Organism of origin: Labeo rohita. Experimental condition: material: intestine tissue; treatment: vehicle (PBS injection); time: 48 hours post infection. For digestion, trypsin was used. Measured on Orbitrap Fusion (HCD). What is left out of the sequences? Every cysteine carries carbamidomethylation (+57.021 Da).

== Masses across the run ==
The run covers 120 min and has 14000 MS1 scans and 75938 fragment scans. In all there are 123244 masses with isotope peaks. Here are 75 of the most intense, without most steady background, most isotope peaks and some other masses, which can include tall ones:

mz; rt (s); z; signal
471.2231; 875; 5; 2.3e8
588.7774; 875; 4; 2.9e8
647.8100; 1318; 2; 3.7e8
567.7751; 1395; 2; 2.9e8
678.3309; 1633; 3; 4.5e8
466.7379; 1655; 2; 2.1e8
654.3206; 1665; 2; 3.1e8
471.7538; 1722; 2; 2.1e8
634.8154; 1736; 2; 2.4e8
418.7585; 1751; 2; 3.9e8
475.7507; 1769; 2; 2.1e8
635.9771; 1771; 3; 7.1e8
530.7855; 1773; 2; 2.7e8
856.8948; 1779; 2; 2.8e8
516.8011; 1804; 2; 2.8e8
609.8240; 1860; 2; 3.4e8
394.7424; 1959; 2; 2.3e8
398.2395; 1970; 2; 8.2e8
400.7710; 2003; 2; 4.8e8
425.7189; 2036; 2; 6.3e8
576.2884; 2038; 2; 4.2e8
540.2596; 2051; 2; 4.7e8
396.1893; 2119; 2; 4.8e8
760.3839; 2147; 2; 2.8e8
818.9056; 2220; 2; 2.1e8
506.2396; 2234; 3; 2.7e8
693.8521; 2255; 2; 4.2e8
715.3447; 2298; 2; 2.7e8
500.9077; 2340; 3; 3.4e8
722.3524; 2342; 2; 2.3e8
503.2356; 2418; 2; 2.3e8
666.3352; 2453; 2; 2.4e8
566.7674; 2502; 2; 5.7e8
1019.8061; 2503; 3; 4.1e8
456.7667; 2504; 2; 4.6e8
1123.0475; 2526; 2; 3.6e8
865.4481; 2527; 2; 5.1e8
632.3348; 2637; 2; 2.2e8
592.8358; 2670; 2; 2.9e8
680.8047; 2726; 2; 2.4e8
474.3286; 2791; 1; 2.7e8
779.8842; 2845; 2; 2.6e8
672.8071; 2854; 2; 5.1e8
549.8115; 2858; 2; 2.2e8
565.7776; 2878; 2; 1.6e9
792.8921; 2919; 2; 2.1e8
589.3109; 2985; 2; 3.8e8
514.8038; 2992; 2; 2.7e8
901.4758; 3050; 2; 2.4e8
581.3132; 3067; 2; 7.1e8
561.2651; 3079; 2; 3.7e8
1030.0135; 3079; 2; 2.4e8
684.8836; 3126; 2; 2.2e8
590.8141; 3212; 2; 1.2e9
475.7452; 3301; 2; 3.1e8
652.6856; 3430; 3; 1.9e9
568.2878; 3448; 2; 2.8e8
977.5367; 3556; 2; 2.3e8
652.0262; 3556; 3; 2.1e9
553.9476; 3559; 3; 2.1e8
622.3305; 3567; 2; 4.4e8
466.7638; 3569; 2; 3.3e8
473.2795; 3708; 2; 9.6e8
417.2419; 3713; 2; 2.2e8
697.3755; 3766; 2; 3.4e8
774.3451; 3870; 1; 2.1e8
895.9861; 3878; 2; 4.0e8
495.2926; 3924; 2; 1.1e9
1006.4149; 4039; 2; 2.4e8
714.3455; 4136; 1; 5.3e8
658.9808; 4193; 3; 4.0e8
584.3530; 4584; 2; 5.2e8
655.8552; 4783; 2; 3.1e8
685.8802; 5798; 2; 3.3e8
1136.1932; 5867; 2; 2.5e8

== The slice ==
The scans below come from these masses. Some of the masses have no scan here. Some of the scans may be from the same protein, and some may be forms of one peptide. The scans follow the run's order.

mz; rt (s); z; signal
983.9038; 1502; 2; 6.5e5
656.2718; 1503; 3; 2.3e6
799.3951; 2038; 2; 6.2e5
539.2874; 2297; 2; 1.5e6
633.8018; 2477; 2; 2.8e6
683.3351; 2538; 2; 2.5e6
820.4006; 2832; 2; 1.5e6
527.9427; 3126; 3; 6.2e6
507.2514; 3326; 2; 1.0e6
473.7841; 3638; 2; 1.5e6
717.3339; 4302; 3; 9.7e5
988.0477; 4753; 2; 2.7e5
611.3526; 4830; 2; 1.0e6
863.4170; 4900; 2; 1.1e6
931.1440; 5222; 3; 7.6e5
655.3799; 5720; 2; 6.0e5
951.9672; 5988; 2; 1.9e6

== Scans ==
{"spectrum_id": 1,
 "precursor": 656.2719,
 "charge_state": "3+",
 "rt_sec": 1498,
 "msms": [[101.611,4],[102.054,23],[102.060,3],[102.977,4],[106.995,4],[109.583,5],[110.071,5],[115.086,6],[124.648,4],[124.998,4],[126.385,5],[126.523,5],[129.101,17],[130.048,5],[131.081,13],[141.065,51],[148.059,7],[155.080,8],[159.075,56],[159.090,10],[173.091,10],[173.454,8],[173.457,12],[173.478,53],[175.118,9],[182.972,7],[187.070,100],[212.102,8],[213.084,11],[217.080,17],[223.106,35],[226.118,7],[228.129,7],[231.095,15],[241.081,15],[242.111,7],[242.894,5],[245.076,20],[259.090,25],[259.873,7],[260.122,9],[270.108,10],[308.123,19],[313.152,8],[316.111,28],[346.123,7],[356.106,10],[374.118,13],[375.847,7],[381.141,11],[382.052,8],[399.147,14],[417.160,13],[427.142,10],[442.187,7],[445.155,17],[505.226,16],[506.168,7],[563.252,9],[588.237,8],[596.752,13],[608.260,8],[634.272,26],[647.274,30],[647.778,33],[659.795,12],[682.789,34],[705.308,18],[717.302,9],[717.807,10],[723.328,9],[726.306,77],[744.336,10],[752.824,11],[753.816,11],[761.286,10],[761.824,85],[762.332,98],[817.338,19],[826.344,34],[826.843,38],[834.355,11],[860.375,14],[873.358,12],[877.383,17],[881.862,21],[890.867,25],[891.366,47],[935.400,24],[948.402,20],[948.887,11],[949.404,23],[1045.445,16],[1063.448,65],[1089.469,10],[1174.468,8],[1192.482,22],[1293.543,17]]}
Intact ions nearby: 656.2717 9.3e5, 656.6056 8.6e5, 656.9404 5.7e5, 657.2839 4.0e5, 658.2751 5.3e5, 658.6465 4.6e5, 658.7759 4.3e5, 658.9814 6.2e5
Proposed sequence: ADEEASATEDADKKGEDGE, 0.99
From: High mobility group nucleosome-binding domain-containing 3-like protein (ROHU_007602, A0A498MCN0)
Explained peaks: b_2 at 187.070; y_15++ 13C at 762.332; y_15++ at 761.824; y_14++ at 726.306; y_10 at 1063.448; a_2 at 159.075; y_17++ 13C at 891.366; y_16++ 13C at 826.843; y_13++ at 682.789; y_16++ at 826.344; y_12++ 13C at 647.778; y_12++ at 647.274; b_3 at 316.111; y_6 at 634.272; int. EE at 259.090; y_17++ at 890.867; immonium E at 102.054; y_11 at 1192.482; b_17++ at 881.862; int. DE at 245.076; y_16-H2O++ at 817.338; y_8 at 877.383; b_4 at 445.155; int. DE-CO at 217.080; y_12 at 1293.543; y_10-H2O at 1045.445; int. TE at 231.095; int. EE-H2O at 241.081; int. DEE at 374.118; a_4 at 417.160; y_11++ at 596.752; y_15-H2O++ at 752.824; int. TE-H2O at 213.084; int. AT at 173.091; b_4-H2O at 427.142; y_14-H2O++ 13C at 717.807; int. DEE-H2O at 356.106; y_14-H2O++ at 717.302; int. SAT at 260.122; y_11-NH3++ at 588.237; int. AT-H2O at 155.080; y_11-H2O at 1174.468; int. SAT-H2O at 242.111; int. TED at 346.123; y_5 at 506.168; y_1 at 148.059; y_1-H2O at 130.048

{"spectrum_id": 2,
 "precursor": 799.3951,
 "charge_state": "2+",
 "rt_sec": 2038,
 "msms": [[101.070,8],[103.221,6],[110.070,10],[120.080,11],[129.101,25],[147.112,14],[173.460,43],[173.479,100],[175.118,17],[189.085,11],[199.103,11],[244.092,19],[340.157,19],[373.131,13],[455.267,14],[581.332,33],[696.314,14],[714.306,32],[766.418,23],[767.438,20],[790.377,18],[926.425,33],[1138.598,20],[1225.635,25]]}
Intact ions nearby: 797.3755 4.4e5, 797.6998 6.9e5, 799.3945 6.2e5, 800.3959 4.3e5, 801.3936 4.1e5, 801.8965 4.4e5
Proposed sequence: AGDESGTTLGQPHLSK, 0.90
From: protein-synthesizing GTPase (H4Q32_020248, A0ABQ8LGG9)
Explained peaks: y_5 at 581.332; y_1-H2O at 129.101; y_12 at 1225.635; y_7 at 766.418; y_11 at 1138.598; b_3 at 244.092; prec-H2O++ at 790.377; y_1 at 147.112; b_4 at 373.131; immonium H at 110.070; a_2 at 101.070

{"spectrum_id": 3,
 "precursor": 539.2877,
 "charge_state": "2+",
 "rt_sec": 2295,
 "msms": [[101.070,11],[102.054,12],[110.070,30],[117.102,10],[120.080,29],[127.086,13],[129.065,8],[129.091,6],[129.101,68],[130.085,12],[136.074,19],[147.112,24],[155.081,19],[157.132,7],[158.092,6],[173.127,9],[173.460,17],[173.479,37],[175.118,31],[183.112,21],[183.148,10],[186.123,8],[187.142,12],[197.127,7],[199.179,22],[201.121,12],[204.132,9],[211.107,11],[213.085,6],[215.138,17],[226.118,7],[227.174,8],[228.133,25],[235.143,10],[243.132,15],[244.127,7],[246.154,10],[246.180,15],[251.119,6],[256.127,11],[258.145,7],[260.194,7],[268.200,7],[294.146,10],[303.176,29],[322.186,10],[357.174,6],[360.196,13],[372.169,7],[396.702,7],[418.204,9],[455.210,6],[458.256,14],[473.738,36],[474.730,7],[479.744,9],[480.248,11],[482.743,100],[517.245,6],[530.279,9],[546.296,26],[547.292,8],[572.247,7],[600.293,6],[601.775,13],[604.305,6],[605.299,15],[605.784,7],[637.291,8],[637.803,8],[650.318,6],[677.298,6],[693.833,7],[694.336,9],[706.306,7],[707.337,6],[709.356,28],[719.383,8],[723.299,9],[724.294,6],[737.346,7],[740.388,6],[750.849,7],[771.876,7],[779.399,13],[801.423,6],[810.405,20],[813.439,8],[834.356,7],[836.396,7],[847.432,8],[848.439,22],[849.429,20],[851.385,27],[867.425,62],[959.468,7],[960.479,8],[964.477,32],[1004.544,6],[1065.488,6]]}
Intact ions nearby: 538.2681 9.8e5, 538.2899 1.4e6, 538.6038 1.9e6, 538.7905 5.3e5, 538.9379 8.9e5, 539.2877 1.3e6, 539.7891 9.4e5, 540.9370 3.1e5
Proposed sequence: IPGTYSVGQR, 0.99
From: Peroxisomal sarcosine oxidase (ROHU_009153, A0A498M041)
Explained peaks: y_9++ at 482.743; y_8 at 867.425; y_9-H2O++ at 473.738; y_9 at 964.477; y_1 at 175.118; y_2 at 303.176; y_6 at 709.356; y_5 at 546.296; y_7 at 810.405; immonium Y at 136.074; y_3 at 360.196; int. PGT at 256.127; immonium Q at 101.070; a_2 at 183.148; prec-H2O++ at 530.279; int. SVG at 244.127; int. SVG-H2O at 226.118; y_7-H2O++ at 396.702; y_1-NH3 at 158.092

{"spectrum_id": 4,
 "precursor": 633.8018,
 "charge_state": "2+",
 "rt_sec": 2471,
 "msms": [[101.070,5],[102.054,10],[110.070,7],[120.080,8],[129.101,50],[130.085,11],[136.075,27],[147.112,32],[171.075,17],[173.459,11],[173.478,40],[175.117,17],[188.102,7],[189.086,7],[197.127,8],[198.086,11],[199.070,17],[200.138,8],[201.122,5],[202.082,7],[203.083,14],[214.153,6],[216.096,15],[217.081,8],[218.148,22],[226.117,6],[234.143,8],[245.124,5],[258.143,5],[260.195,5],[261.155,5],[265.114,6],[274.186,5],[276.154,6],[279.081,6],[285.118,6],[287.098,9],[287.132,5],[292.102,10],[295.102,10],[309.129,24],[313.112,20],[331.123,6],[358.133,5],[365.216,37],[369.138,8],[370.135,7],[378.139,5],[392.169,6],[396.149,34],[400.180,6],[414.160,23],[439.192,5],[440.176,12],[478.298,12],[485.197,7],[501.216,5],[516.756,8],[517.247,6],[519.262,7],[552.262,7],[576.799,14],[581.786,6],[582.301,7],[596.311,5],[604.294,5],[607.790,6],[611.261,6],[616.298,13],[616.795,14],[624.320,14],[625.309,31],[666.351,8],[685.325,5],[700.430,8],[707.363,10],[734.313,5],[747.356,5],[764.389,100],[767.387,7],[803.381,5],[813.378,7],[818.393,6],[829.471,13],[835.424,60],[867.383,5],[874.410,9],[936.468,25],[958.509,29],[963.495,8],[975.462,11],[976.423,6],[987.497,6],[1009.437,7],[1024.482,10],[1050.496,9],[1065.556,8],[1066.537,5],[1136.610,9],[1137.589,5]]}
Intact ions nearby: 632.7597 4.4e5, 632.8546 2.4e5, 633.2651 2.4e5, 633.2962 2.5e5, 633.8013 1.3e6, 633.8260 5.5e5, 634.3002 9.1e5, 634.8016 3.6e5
Proposed sequence: ESNTAGNDIFAK, 0.99
From: Chloride intracellular channel protein (H4Q32_015097, A0ABQ8LNK4)
Explained peaks: y_7 at 764.389; y_8 at 835.424; y_1-H2O at 129.101; y_3 at 365.216; y_1 at 147.112; y_9 at 936.468; b_4-H2O at 414.160; y_2 at 218.148; b_3-H2O at 313.112; b_2-H2O at 199.070; y_4 at 478.298; y_1-NH3 at 130.085; y_6 at 707.363; a_1 at 102.054; int. GND at 287.098; y_10-H2O++ at 516.756; y_2-H2O at 200.138; immonium F at 120.080; b_2 at 217.081; a_2 at 189.086; b_5-H2O at 485.197; b_3 at 331.123; int. GNDI at 400.180; y_8-NH3 at 818.393; y_10-NH3++ at 517.247; y_2-NH3 at 201.122; int. AGND at 358.133; y_7-NH3 at 747.356; int. NTA at 287.132

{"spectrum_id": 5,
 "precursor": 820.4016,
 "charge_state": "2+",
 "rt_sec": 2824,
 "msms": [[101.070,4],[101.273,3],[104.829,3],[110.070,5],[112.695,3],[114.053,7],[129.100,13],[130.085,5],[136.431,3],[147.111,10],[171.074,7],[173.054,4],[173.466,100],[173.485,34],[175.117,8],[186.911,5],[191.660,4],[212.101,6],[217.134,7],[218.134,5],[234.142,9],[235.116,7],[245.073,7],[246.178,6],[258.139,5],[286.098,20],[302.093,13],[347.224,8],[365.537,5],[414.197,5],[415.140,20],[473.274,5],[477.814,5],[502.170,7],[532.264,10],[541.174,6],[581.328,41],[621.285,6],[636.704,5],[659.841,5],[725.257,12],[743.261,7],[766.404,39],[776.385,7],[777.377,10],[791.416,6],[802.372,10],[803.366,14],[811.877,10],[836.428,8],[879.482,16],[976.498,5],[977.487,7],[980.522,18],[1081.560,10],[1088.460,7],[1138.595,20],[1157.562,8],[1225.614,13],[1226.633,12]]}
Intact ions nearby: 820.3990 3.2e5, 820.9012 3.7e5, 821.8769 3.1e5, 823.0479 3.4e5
Compared with scan 2, this peptide measures about 42.01 Da heavier. Recurring here: scan 2's y_1, y_5 and y_7. Moved by the same mass: scan 2's b_3 to 286.098, b_4 to 415.140.
Proposed sequence: [Acetyl]-AGDESGTTLGQPHLSK, 0.90
From: protein-synthesizing GTPase (H4Q32_020248, A0ABQ8LGG9)
Explained peaks: y_5 at 581.328; y_7 at 766.404; b_3 at 286.098; b_4 at 415.140; y_1-H2O at 129.100; prec-NH3++ at 811.877; y_1 at 147.111; y_2 at 234.142; y_3 at 347.224; b_5 at 502.170; b_2 at 171.074; b_1 at 114.053; y_1-NH3 at 130.085; immonium H at 110.070; immonium Q at 101.070

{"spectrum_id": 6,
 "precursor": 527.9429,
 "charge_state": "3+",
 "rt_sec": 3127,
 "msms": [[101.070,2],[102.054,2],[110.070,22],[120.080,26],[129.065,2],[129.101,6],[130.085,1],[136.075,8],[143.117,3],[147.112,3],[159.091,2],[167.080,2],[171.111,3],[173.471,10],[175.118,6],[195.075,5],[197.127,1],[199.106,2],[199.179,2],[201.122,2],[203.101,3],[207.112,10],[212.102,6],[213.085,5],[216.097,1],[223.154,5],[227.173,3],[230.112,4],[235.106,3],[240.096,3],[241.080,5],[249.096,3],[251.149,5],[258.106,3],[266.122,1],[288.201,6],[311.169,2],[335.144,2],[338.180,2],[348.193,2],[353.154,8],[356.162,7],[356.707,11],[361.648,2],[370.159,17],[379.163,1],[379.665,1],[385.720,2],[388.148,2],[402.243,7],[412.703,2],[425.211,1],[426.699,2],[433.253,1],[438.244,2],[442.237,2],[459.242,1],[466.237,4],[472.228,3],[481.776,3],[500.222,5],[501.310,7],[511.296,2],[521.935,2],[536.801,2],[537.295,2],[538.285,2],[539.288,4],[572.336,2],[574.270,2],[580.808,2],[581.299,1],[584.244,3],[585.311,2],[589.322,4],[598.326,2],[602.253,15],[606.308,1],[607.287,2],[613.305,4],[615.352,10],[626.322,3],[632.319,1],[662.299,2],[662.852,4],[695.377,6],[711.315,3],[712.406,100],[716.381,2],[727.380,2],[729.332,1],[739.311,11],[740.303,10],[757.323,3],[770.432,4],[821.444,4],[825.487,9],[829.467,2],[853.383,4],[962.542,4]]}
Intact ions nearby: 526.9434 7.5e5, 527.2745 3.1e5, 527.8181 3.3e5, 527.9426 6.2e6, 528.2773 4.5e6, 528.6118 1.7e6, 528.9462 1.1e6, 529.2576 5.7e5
Proposed sequence: QEFSQHIPNVNLR, 0.99
From: Peroxisomal sarcosine oxidase (ROHU_009153, A0A498M041)
Explained peaks: y_6 at 712.406; immonium F at 120.080; immonium H at 110.070; b_6-H2O++ at 370.159; b_5-H2O at 602.253; y_6++ at 356.707; b_6-H2O at 739.311; int. FS-CO at 207.112; y_5 at 615.352; y_7 at 825.487; int. SQH at 353.154; y_3 at 402.243; y_4 at 501.310; y_1 at 175.118; y_2 at 288.201; y_6-NH3 at 695.377; int. PN at 212.102; b_2-NH3 at 241.080; int. FSQH at 500.222; int. HI at 251.149; int. HI-CO at 223.154; a_2 at 230.112; int. SQHI at 466.237; b_7-NH3 at 853.383; y_11++ at 662.852; y_10++ at 589.322; y_8 at 962.542; b_6 at 757.323; b_2 at 258.106; y_8++ at 481.776; b_2-H2O at 240.096; int. FS at 235.106; a_1 at 101.070; prec-H2O+++ at 521.935; immonium E at 102.054; y_11+++ at 442.237; b_3-NH3 at 388.148; y_6-NH3++ at 348.193; int. SQH-H2O at 335.144; y_5-NH3 at 598.326; y_9-NH3++ at 537.295; b_7-H2O++ at 426.699; y_10-NH3++ at 580.808; y_12++ at 727.380; int. PNV at 311.169; int. SQ at 216.097; int. PNVN at 425.211; b_6++ at 379.163; int. QH at 266.122

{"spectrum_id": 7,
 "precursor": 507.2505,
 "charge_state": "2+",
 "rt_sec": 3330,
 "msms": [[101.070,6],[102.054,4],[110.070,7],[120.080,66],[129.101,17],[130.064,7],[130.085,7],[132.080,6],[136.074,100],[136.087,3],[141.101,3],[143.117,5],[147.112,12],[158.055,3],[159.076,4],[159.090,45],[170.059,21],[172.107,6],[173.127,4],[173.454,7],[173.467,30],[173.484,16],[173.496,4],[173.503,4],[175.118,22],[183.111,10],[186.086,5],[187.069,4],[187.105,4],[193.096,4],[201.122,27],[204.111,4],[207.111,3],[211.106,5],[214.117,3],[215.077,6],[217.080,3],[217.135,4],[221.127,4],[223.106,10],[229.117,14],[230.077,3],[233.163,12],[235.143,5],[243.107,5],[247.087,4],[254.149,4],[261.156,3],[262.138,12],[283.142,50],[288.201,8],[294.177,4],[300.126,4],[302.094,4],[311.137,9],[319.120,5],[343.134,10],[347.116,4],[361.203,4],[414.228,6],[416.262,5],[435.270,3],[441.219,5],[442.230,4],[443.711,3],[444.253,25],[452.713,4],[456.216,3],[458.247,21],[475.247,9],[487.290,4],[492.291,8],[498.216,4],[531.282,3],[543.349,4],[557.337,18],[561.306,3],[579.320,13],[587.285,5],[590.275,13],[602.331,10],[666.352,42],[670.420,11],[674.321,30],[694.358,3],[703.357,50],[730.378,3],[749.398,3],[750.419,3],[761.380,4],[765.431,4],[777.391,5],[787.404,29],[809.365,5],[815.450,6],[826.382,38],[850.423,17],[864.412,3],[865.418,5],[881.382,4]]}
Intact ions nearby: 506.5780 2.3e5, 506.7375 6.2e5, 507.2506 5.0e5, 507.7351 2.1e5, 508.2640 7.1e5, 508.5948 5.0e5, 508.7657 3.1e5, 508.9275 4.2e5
Proposed sequence: YFLDNVDK, 0.99
From: Guanine nucleotide-binding protein subunit alpha-13 (H4Q32_016583, A0ABQ8M8B8)
Explained peaks: immonium Y at 136.074; immonium F at 120.080; y_6 at 703.357; a_2 at 283.142; y_1-H2O at 129.101; y_7 at 850.423; y_5 at 590.275; y_2 at 262.138; y_1 at 147.112; b_2 at 311.137; y_4 at 475.247; y_1-NH3 at 130.085; y_3 at 361.203
Likely also present: WCSSGFLR [z=2] - y_1 at 175.118; y_2 at 288.201; b_2 at 347.116; y_3 at 435.270; y_4 at 492.291; y_5 at 579.320; y_6 at 666.352; y_7 at 826.382

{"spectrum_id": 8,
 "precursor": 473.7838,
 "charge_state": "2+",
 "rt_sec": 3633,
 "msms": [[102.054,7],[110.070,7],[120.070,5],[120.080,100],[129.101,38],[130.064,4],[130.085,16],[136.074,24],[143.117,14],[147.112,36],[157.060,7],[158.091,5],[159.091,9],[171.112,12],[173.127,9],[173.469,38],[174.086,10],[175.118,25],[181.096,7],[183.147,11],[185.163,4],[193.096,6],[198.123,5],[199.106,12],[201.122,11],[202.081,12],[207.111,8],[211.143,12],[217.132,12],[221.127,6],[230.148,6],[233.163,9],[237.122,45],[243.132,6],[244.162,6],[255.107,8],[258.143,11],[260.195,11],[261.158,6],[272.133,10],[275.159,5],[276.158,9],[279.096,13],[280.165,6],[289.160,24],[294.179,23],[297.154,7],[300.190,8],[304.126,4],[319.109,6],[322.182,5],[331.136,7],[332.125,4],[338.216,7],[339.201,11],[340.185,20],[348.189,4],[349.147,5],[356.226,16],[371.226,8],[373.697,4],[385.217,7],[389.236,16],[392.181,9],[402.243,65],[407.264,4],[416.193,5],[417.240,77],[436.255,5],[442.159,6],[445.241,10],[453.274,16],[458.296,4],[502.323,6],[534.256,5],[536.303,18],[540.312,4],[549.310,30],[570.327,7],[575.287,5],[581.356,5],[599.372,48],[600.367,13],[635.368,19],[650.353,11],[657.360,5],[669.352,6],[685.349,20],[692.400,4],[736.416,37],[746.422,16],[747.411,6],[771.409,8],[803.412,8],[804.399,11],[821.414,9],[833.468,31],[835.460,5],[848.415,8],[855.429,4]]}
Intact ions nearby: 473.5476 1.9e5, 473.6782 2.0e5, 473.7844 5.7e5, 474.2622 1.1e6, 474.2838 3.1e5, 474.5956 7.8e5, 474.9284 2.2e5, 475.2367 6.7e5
Proposed sequence: IPTVFLEK, 0.99
From: Peroxisomal sarcosine oxidase (ROHU_009153, A0A498M041)
Explained peaks: immonium F at 120.080; y_7++ at 417.240; y_1-H2O at 129.101; y_6 at 736.416; y_1 at 147.112; y_7 at 833.468; b_3-H2O at 294.179; y_5 at 635.368; y_4 at 536.303; y_1-NH3 at 130.085; y_3 at 389.236; b_2 at 211.143; y_2-H2O at 258.143; a_2 at 183.147; int. PTVF at 445.241; y_2 at 276.158; y_3-H2O at 371.226; immonium E at 102.054; b_5-H2O at 540.312; int. TVF at 348.189

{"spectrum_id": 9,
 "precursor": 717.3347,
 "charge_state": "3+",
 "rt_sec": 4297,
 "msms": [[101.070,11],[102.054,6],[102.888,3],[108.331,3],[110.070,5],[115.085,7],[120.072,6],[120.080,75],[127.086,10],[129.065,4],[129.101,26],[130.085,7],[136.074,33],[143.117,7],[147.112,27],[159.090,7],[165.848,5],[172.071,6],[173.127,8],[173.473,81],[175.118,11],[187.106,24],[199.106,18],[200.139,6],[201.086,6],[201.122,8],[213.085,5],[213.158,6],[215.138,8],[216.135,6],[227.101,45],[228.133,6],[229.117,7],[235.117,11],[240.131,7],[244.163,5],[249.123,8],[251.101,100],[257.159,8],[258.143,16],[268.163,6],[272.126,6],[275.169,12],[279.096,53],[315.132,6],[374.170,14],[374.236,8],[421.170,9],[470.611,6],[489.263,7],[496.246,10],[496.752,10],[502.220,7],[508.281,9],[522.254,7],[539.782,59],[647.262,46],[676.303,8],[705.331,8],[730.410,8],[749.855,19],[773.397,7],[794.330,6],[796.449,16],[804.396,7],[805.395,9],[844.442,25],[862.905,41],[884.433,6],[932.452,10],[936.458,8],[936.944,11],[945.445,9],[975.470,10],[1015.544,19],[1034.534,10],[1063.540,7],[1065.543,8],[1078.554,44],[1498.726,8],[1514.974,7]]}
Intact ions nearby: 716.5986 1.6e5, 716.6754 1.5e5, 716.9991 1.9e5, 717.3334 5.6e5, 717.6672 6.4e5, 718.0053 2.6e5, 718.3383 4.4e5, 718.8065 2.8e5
Proposed sequence: DYFPEFTGDPHNLQDVQK, 0.99
From: Guanine nucleotide-binding protein subunit alpha-13 (H4Q32_016583, A0ABQ8M8B8)
Explained peaks: a_2 at 251.101; immonium F at 120.080; y_9++ at 539.782; b_2 at 279.096; int. PEFTGD at 647.262; int. PE at 227.101; y_9 at 1078.554; y_15++ at 862.905; immonium Y at 136.074; y_1 at 147.112; y_1-H2O at 129.101; y_7 at 844.442; y_13++ at 749.855; int. PE-CO at 199.106; y_2-NH3 at 258.143; int. FPE at 374.170; y_2 at 275.169; immonium Q at 101.070; int. PH at 235.117; int. FTGD at 421.170; y_13 at 1498.726; y_3 at 374.236; int. FT at 249.123; y_2-H2O at 257.159; y_6 at 730.410; int. PHNLQD at 705.331; y_1-NH3 at 130.085; y_4 at 489.263; int. NL at 228.133; immonium E at 102.054; int. NL-CO at 200.139; int. DP at 213.085; immonium H at 110.070

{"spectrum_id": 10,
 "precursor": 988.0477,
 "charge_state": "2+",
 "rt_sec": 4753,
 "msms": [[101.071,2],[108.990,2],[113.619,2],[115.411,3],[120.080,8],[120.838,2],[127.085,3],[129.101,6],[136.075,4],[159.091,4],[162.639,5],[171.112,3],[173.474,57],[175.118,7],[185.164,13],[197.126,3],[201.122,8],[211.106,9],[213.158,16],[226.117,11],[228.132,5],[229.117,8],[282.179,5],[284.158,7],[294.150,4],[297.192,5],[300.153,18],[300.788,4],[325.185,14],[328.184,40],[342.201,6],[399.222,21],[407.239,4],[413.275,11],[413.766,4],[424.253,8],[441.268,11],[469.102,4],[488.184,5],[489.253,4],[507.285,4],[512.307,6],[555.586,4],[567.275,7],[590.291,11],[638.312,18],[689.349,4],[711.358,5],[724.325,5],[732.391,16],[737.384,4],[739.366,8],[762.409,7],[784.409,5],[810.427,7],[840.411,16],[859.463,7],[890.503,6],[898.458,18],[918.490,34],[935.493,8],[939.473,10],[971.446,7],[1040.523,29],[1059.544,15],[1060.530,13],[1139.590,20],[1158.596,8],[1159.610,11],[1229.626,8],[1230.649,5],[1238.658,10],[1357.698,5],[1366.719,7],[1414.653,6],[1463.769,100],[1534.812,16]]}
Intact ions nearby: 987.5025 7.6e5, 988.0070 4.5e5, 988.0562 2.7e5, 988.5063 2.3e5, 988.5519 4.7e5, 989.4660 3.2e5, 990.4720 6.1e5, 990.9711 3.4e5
Proposed sequence: VIDIAPGAVVTVTTGSGVYR, 0.99
From: Peroxisomal sarcosine oxidase (ROHU_009153, A0A498M041)
Explained peaks: y_15 at 1463.769; b_3 at 328.184; y_10 at 1040.523; y_11 at 1139.590; int. DIA at 300.153; y_6 at 638.312; b_2 at 213.158; y_15++ at 732.391; y_8 at 840.411; y_16 at 1534.812; int. PGAV at 325.185; a_2 at 185.164; b_4 at 441.268; int. APG at 226.117; a_4 at 413.275; y_12 at 1238.658; y_9 at 939.473; int. PGAVV at 424.253; y_7 at 739.366; y_1 at 175.118; y_14 at 1366.719; b_5 at 512.307; int. IDI at 342.201; int. IAP at 282.179; int. GAV at 228.132; immonium Y at 136.075

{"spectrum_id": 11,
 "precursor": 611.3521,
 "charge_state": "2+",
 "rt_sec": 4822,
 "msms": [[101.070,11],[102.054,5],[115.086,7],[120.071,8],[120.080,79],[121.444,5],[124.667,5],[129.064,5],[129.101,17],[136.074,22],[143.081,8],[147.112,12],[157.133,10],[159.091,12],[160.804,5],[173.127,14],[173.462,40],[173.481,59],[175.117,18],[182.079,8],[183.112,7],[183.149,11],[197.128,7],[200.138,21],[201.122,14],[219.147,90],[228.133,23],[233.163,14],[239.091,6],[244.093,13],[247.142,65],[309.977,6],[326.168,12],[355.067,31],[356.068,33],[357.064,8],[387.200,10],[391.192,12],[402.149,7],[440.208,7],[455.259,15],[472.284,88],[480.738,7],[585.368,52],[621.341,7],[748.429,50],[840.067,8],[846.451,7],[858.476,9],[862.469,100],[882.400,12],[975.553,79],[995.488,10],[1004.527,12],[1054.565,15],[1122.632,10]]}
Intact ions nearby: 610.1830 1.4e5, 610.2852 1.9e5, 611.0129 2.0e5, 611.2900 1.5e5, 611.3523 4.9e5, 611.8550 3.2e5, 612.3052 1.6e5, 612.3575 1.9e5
Proposed sequence: VFLNYLPSIR, 0.99
From: Guanine nucleotide-binding protein subunit alpha-13 (H4Q32_016583, A0ABQ8M8B8)
Explained peaks: y_7 at 862.469; a_2 at 219.147; y_4 at 472.284; y_8 at 975.553; immonium F at 120.080; b_2 at 247.142; y_5 at 585.368; y_6 at 748.429; int. LN at 228.133; immonium Y at 136.074; int. LN-CO at 200.138; y_1 at 175.117; y_4-NH3 at 455.259; int. SI-CO at 173.127; int. SI at 201.122; int. LNY at 391.192; int. SI-H2O at 183.112

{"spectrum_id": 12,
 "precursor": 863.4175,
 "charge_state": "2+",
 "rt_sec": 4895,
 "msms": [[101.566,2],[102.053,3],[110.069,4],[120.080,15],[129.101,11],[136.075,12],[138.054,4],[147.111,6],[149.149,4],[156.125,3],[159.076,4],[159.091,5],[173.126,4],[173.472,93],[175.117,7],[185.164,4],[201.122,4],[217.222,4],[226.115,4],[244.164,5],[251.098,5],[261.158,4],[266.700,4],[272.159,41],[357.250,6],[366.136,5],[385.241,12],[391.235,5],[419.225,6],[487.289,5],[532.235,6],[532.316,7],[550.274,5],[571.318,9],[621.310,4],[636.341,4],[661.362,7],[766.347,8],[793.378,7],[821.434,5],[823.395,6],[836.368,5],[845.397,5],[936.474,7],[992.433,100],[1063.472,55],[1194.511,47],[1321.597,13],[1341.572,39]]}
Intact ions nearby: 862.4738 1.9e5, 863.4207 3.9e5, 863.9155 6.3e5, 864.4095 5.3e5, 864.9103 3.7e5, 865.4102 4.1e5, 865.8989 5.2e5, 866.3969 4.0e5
Proposed sequence: TGLLFMAPENGEGFSR, 0.99
From: Peroxisomal sarcosine oxidase (ROHU_009153, A0A498M041)
Explained peaks: y_9 at 992.433; y_10 at 1063.472; y_11 at 1194.511; b_3 at 272.159; y_12 at 1341.572; immonium F at 120.080; b_4 at 385.241; y_7 at 766.347; y_1 at 175.117; b_5 at 532.316; a_4 at 357.250; y_10++ at 532.235; a_3 at 244.164; int. LF at 261.158; b_2 at 159.076; immonium E at 102.053

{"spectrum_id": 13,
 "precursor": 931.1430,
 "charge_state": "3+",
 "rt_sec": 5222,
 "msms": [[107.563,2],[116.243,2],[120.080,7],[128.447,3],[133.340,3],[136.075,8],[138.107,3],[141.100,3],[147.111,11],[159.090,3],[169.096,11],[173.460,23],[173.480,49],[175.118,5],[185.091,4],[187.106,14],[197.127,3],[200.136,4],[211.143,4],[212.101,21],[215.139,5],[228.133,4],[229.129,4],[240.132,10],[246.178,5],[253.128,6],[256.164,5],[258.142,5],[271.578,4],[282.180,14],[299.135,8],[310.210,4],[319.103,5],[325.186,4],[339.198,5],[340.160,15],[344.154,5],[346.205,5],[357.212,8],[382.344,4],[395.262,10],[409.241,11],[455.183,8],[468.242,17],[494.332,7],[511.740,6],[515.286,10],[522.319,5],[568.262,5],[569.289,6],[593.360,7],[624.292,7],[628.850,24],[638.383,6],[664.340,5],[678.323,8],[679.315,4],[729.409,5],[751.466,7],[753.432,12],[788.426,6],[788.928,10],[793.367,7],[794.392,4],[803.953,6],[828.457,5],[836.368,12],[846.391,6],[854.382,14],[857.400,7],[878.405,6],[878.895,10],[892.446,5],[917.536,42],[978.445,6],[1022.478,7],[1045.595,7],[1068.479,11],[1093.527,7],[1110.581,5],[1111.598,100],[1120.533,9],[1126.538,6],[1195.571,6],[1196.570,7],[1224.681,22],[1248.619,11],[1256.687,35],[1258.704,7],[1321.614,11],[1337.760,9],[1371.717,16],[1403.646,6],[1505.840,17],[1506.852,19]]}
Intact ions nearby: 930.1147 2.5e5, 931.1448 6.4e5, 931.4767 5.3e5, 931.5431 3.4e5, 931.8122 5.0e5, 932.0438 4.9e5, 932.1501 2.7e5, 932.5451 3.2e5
Proposed sequence: DVPNSPVEETPAAIDPNQPNIALYVK, 0.90
From: Chloride intracellular channel protein (H4Q32_015097, A0ABQ8LNK4)
Explained peaks: y_8 at 917.536; y_11 at 1256.687; y_11++ at 628.850; int. PAAID at 468.242; y_12 at 1371.717; int. PNQ at 340.160; a_2 at 187.106; y_1 at 147.111; y_3 at 409.241; b_10 at 1068.479; int. PAA at 240.132; immonium Y at 136.075; int. DPNQ at 455.183; y_5 at 593.360; int. PNSPVE at 624.292; y_9 at 1045.595; b_14-NH3 at 1403.646; y_4 at 522.319; y_2 at 246.178; int. PNI at 325.186
Likely also present: VGVTPALLPSVEALPVGSR [z=2] - y_1 at 175.118; b_3 at 256.164; b_4 at 357.212; y_5 at 515.286; b_7 at 638.383; b_8 at 751.466; y_11 at 1111.598; y_12 at 1224.681; y_13 at 1337.760

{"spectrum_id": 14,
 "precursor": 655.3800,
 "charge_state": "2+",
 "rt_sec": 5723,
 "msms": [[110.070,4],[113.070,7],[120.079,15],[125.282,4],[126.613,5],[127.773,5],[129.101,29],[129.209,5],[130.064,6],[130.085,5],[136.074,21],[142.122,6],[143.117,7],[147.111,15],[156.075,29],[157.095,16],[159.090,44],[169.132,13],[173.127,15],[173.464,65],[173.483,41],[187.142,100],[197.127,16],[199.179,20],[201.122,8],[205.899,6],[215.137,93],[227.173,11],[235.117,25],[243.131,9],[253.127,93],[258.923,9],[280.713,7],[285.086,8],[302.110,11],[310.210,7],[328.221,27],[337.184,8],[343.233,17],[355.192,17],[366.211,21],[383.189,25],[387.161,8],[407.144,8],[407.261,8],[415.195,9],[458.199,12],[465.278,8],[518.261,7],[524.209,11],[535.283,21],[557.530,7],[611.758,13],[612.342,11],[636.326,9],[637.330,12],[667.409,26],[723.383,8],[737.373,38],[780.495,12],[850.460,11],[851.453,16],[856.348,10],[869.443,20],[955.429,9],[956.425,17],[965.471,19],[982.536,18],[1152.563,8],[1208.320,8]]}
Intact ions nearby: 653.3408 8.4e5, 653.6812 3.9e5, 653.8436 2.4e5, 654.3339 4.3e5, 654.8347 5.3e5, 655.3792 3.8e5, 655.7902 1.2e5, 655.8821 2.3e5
Proposed sequence: TLLLEQFVLPH, 0.99
From: Peroxisomal sarcosine oxidase (ROHU_009153, A0A498M041)
Explained peaks: a_2 at 187.142; b_2 at 215.137; y_2 at 253.127; y_1 at 156.075; b_3 at 328.221; y_2-H2O at 235.117; y_3 at 366.211; y_7 at 869.443; y_8 at 982.536; b_2-H2O at 197.127; immonium F at 120.079; y_5 at 612.342; y_4 at 465.278; y_6-NH3 at 723.383; b_3-H2O at 310.210; immonium H at 110.070

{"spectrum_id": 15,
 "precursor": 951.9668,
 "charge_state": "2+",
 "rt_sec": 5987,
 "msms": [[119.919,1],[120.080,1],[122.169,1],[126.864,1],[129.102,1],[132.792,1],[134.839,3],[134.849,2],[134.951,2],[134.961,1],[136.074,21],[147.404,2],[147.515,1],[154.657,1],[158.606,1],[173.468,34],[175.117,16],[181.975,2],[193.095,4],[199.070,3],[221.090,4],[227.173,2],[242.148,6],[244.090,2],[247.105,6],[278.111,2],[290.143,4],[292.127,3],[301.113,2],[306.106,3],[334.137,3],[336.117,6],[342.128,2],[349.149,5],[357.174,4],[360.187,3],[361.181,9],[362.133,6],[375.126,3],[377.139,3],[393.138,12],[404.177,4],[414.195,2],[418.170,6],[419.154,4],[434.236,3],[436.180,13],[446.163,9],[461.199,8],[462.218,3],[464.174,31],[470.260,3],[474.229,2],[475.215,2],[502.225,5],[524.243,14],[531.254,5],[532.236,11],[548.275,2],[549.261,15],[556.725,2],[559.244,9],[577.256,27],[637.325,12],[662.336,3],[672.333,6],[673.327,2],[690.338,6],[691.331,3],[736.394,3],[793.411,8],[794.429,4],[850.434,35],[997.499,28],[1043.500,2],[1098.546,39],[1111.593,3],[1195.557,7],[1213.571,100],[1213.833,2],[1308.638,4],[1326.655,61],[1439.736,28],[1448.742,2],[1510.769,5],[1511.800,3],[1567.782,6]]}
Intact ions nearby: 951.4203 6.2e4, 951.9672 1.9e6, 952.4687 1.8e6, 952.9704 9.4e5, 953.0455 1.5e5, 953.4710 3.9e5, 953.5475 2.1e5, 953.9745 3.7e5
Proposed sequence: DGYGALIDTFGGVLYADR, 0.99
From: Peroxisomal sarcosine oxidase (ROHU_009153, A0A498M041)
Explained peaks: y_11 at 1213.571; y_12 at 1326.655; y_10 at 1098.546; y_8 at 850.434; b_5 at 464.174; y_9 at 997.499; y_13 at 1439.736; b_6 at 577.256; immonium Y at 136.074; y_1 at 175.117; a_6 at 549.261; y_4 at 524.243; a_5 at 436.180; b_4 at 393.138; y_5 at 637.325; y_3 at 361.181; b_6-H2O at 559.244; b_5-H2O at 446.163; y_7 at 793.411; y_11-H2O at 1195.557; int. GAL at 242.148; b_3 at 336.117; y_15 at 1567.782; b_7 at 690.338; b_7-H2O at 672.333; y_14 at 1510.769; int. GYGA at 349.149; int. GY at 221.090; y_2 at 290.143; int. GY-CO at 193.095; y_12-H2O at 1308.638; b_4-H2O at 375.126; int. YGA at 292.127; y_6 at 736.394; int. GYG at 278.111; int. LI at 227.173; immonium F at 120.080

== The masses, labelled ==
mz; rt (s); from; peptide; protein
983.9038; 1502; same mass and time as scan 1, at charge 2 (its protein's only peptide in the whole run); ADEEASATEDADKKGEDGE; High mobility group nucleosome-binding domain-containing 3-like protein (A0A498MCN0) (rests on one peptide)
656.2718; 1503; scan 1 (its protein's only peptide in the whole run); ADEEASATEDADKKGEDGE; High mobility group nucleosome-binding domain-containing 3-like protein (A0A498MCN0) (rests on one peptide)
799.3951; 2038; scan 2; AGDESGTTLGQPHLSK; protein-synthesizing GTPase (A0ABQ8LGG9)
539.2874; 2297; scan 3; IPGTYSVGQR; Peroxisomal sarcosine oxidase (A0A498M041)
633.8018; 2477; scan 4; ESNTAGNDIFAK; Chloride intracellular channel protein (A0ABQ8LNK4)
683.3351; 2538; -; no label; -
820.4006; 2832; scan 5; [Acetyl]-AGDESGTTLGQPHLSK; protein-synthesizing GTPase (A0ABQ8LGG9)
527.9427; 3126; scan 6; QEFSQHIPNVNLR; Peroxisomal sarcosine oxidase (A0A498M041)
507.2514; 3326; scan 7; YFLDNVDK; Guanine nucleotide-binding protein subunit alpha-13 (A0ABQ8M8B8)
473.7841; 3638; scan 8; IPTVFLEK; Peroxisomal sarcosine oxidase (A0A498M041)
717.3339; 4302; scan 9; DYFPEFTGDPHNLQDVQK; Guanine nucleotide-binding protein subunit alpha-13 (A0ABQ8M8B8)
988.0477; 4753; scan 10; VIDIAPGAVVTVTTGSGVYR; Peroxisomal sarcosine oxidase (A0A498M041)
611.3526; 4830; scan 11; VFLNYLPSIR; Guanine nucleotide-binding protein subunit alpha-13 (A0ABQ8M8B8)
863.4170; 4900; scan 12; TGLLFMAPENGEGFSR; Peroxisomal sarcosine oxidase (A0A498M041)
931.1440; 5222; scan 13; DVPNSPVEETPAAIDPNQPNIALYVK; Chloride intracellular channel protein (A0ABQ8LNK4)
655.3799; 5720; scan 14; TLLLEQFVLPH; Peroxisomal sarcosine oxidase (A0A498M041)
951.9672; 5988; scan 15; DGYGALIDTFGGVLYADR; Peroxisomal sarcosine oxidase (A0A498M041)

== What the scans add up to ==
- Scans 3, 6, 8, 10, 12, 14 and 15: 7 peptides of Peroxisomal sarcosine oxidase (ROHU_009153, A0A498M041). These scans cover residues 97-107, 154-169, 179-217, 239-258 and 297-306 of its 453 residues.
- Scans 4 and 13: 2 peptides of Chloride intracellular channel protein (H4Q32_015097, A0ABQ8LNK4). These scans cover residues 138-163 and 252-263 of its 352 residues.
- Scans 7, 9 and 11: 3 peptides of Guanine nucleotide-binding protein subunit alpha-13 (H4Q32_016583, A0ABQ8M8B8). These scans cover residues 140-149, 175-182 and 306-323 of its 393 residues.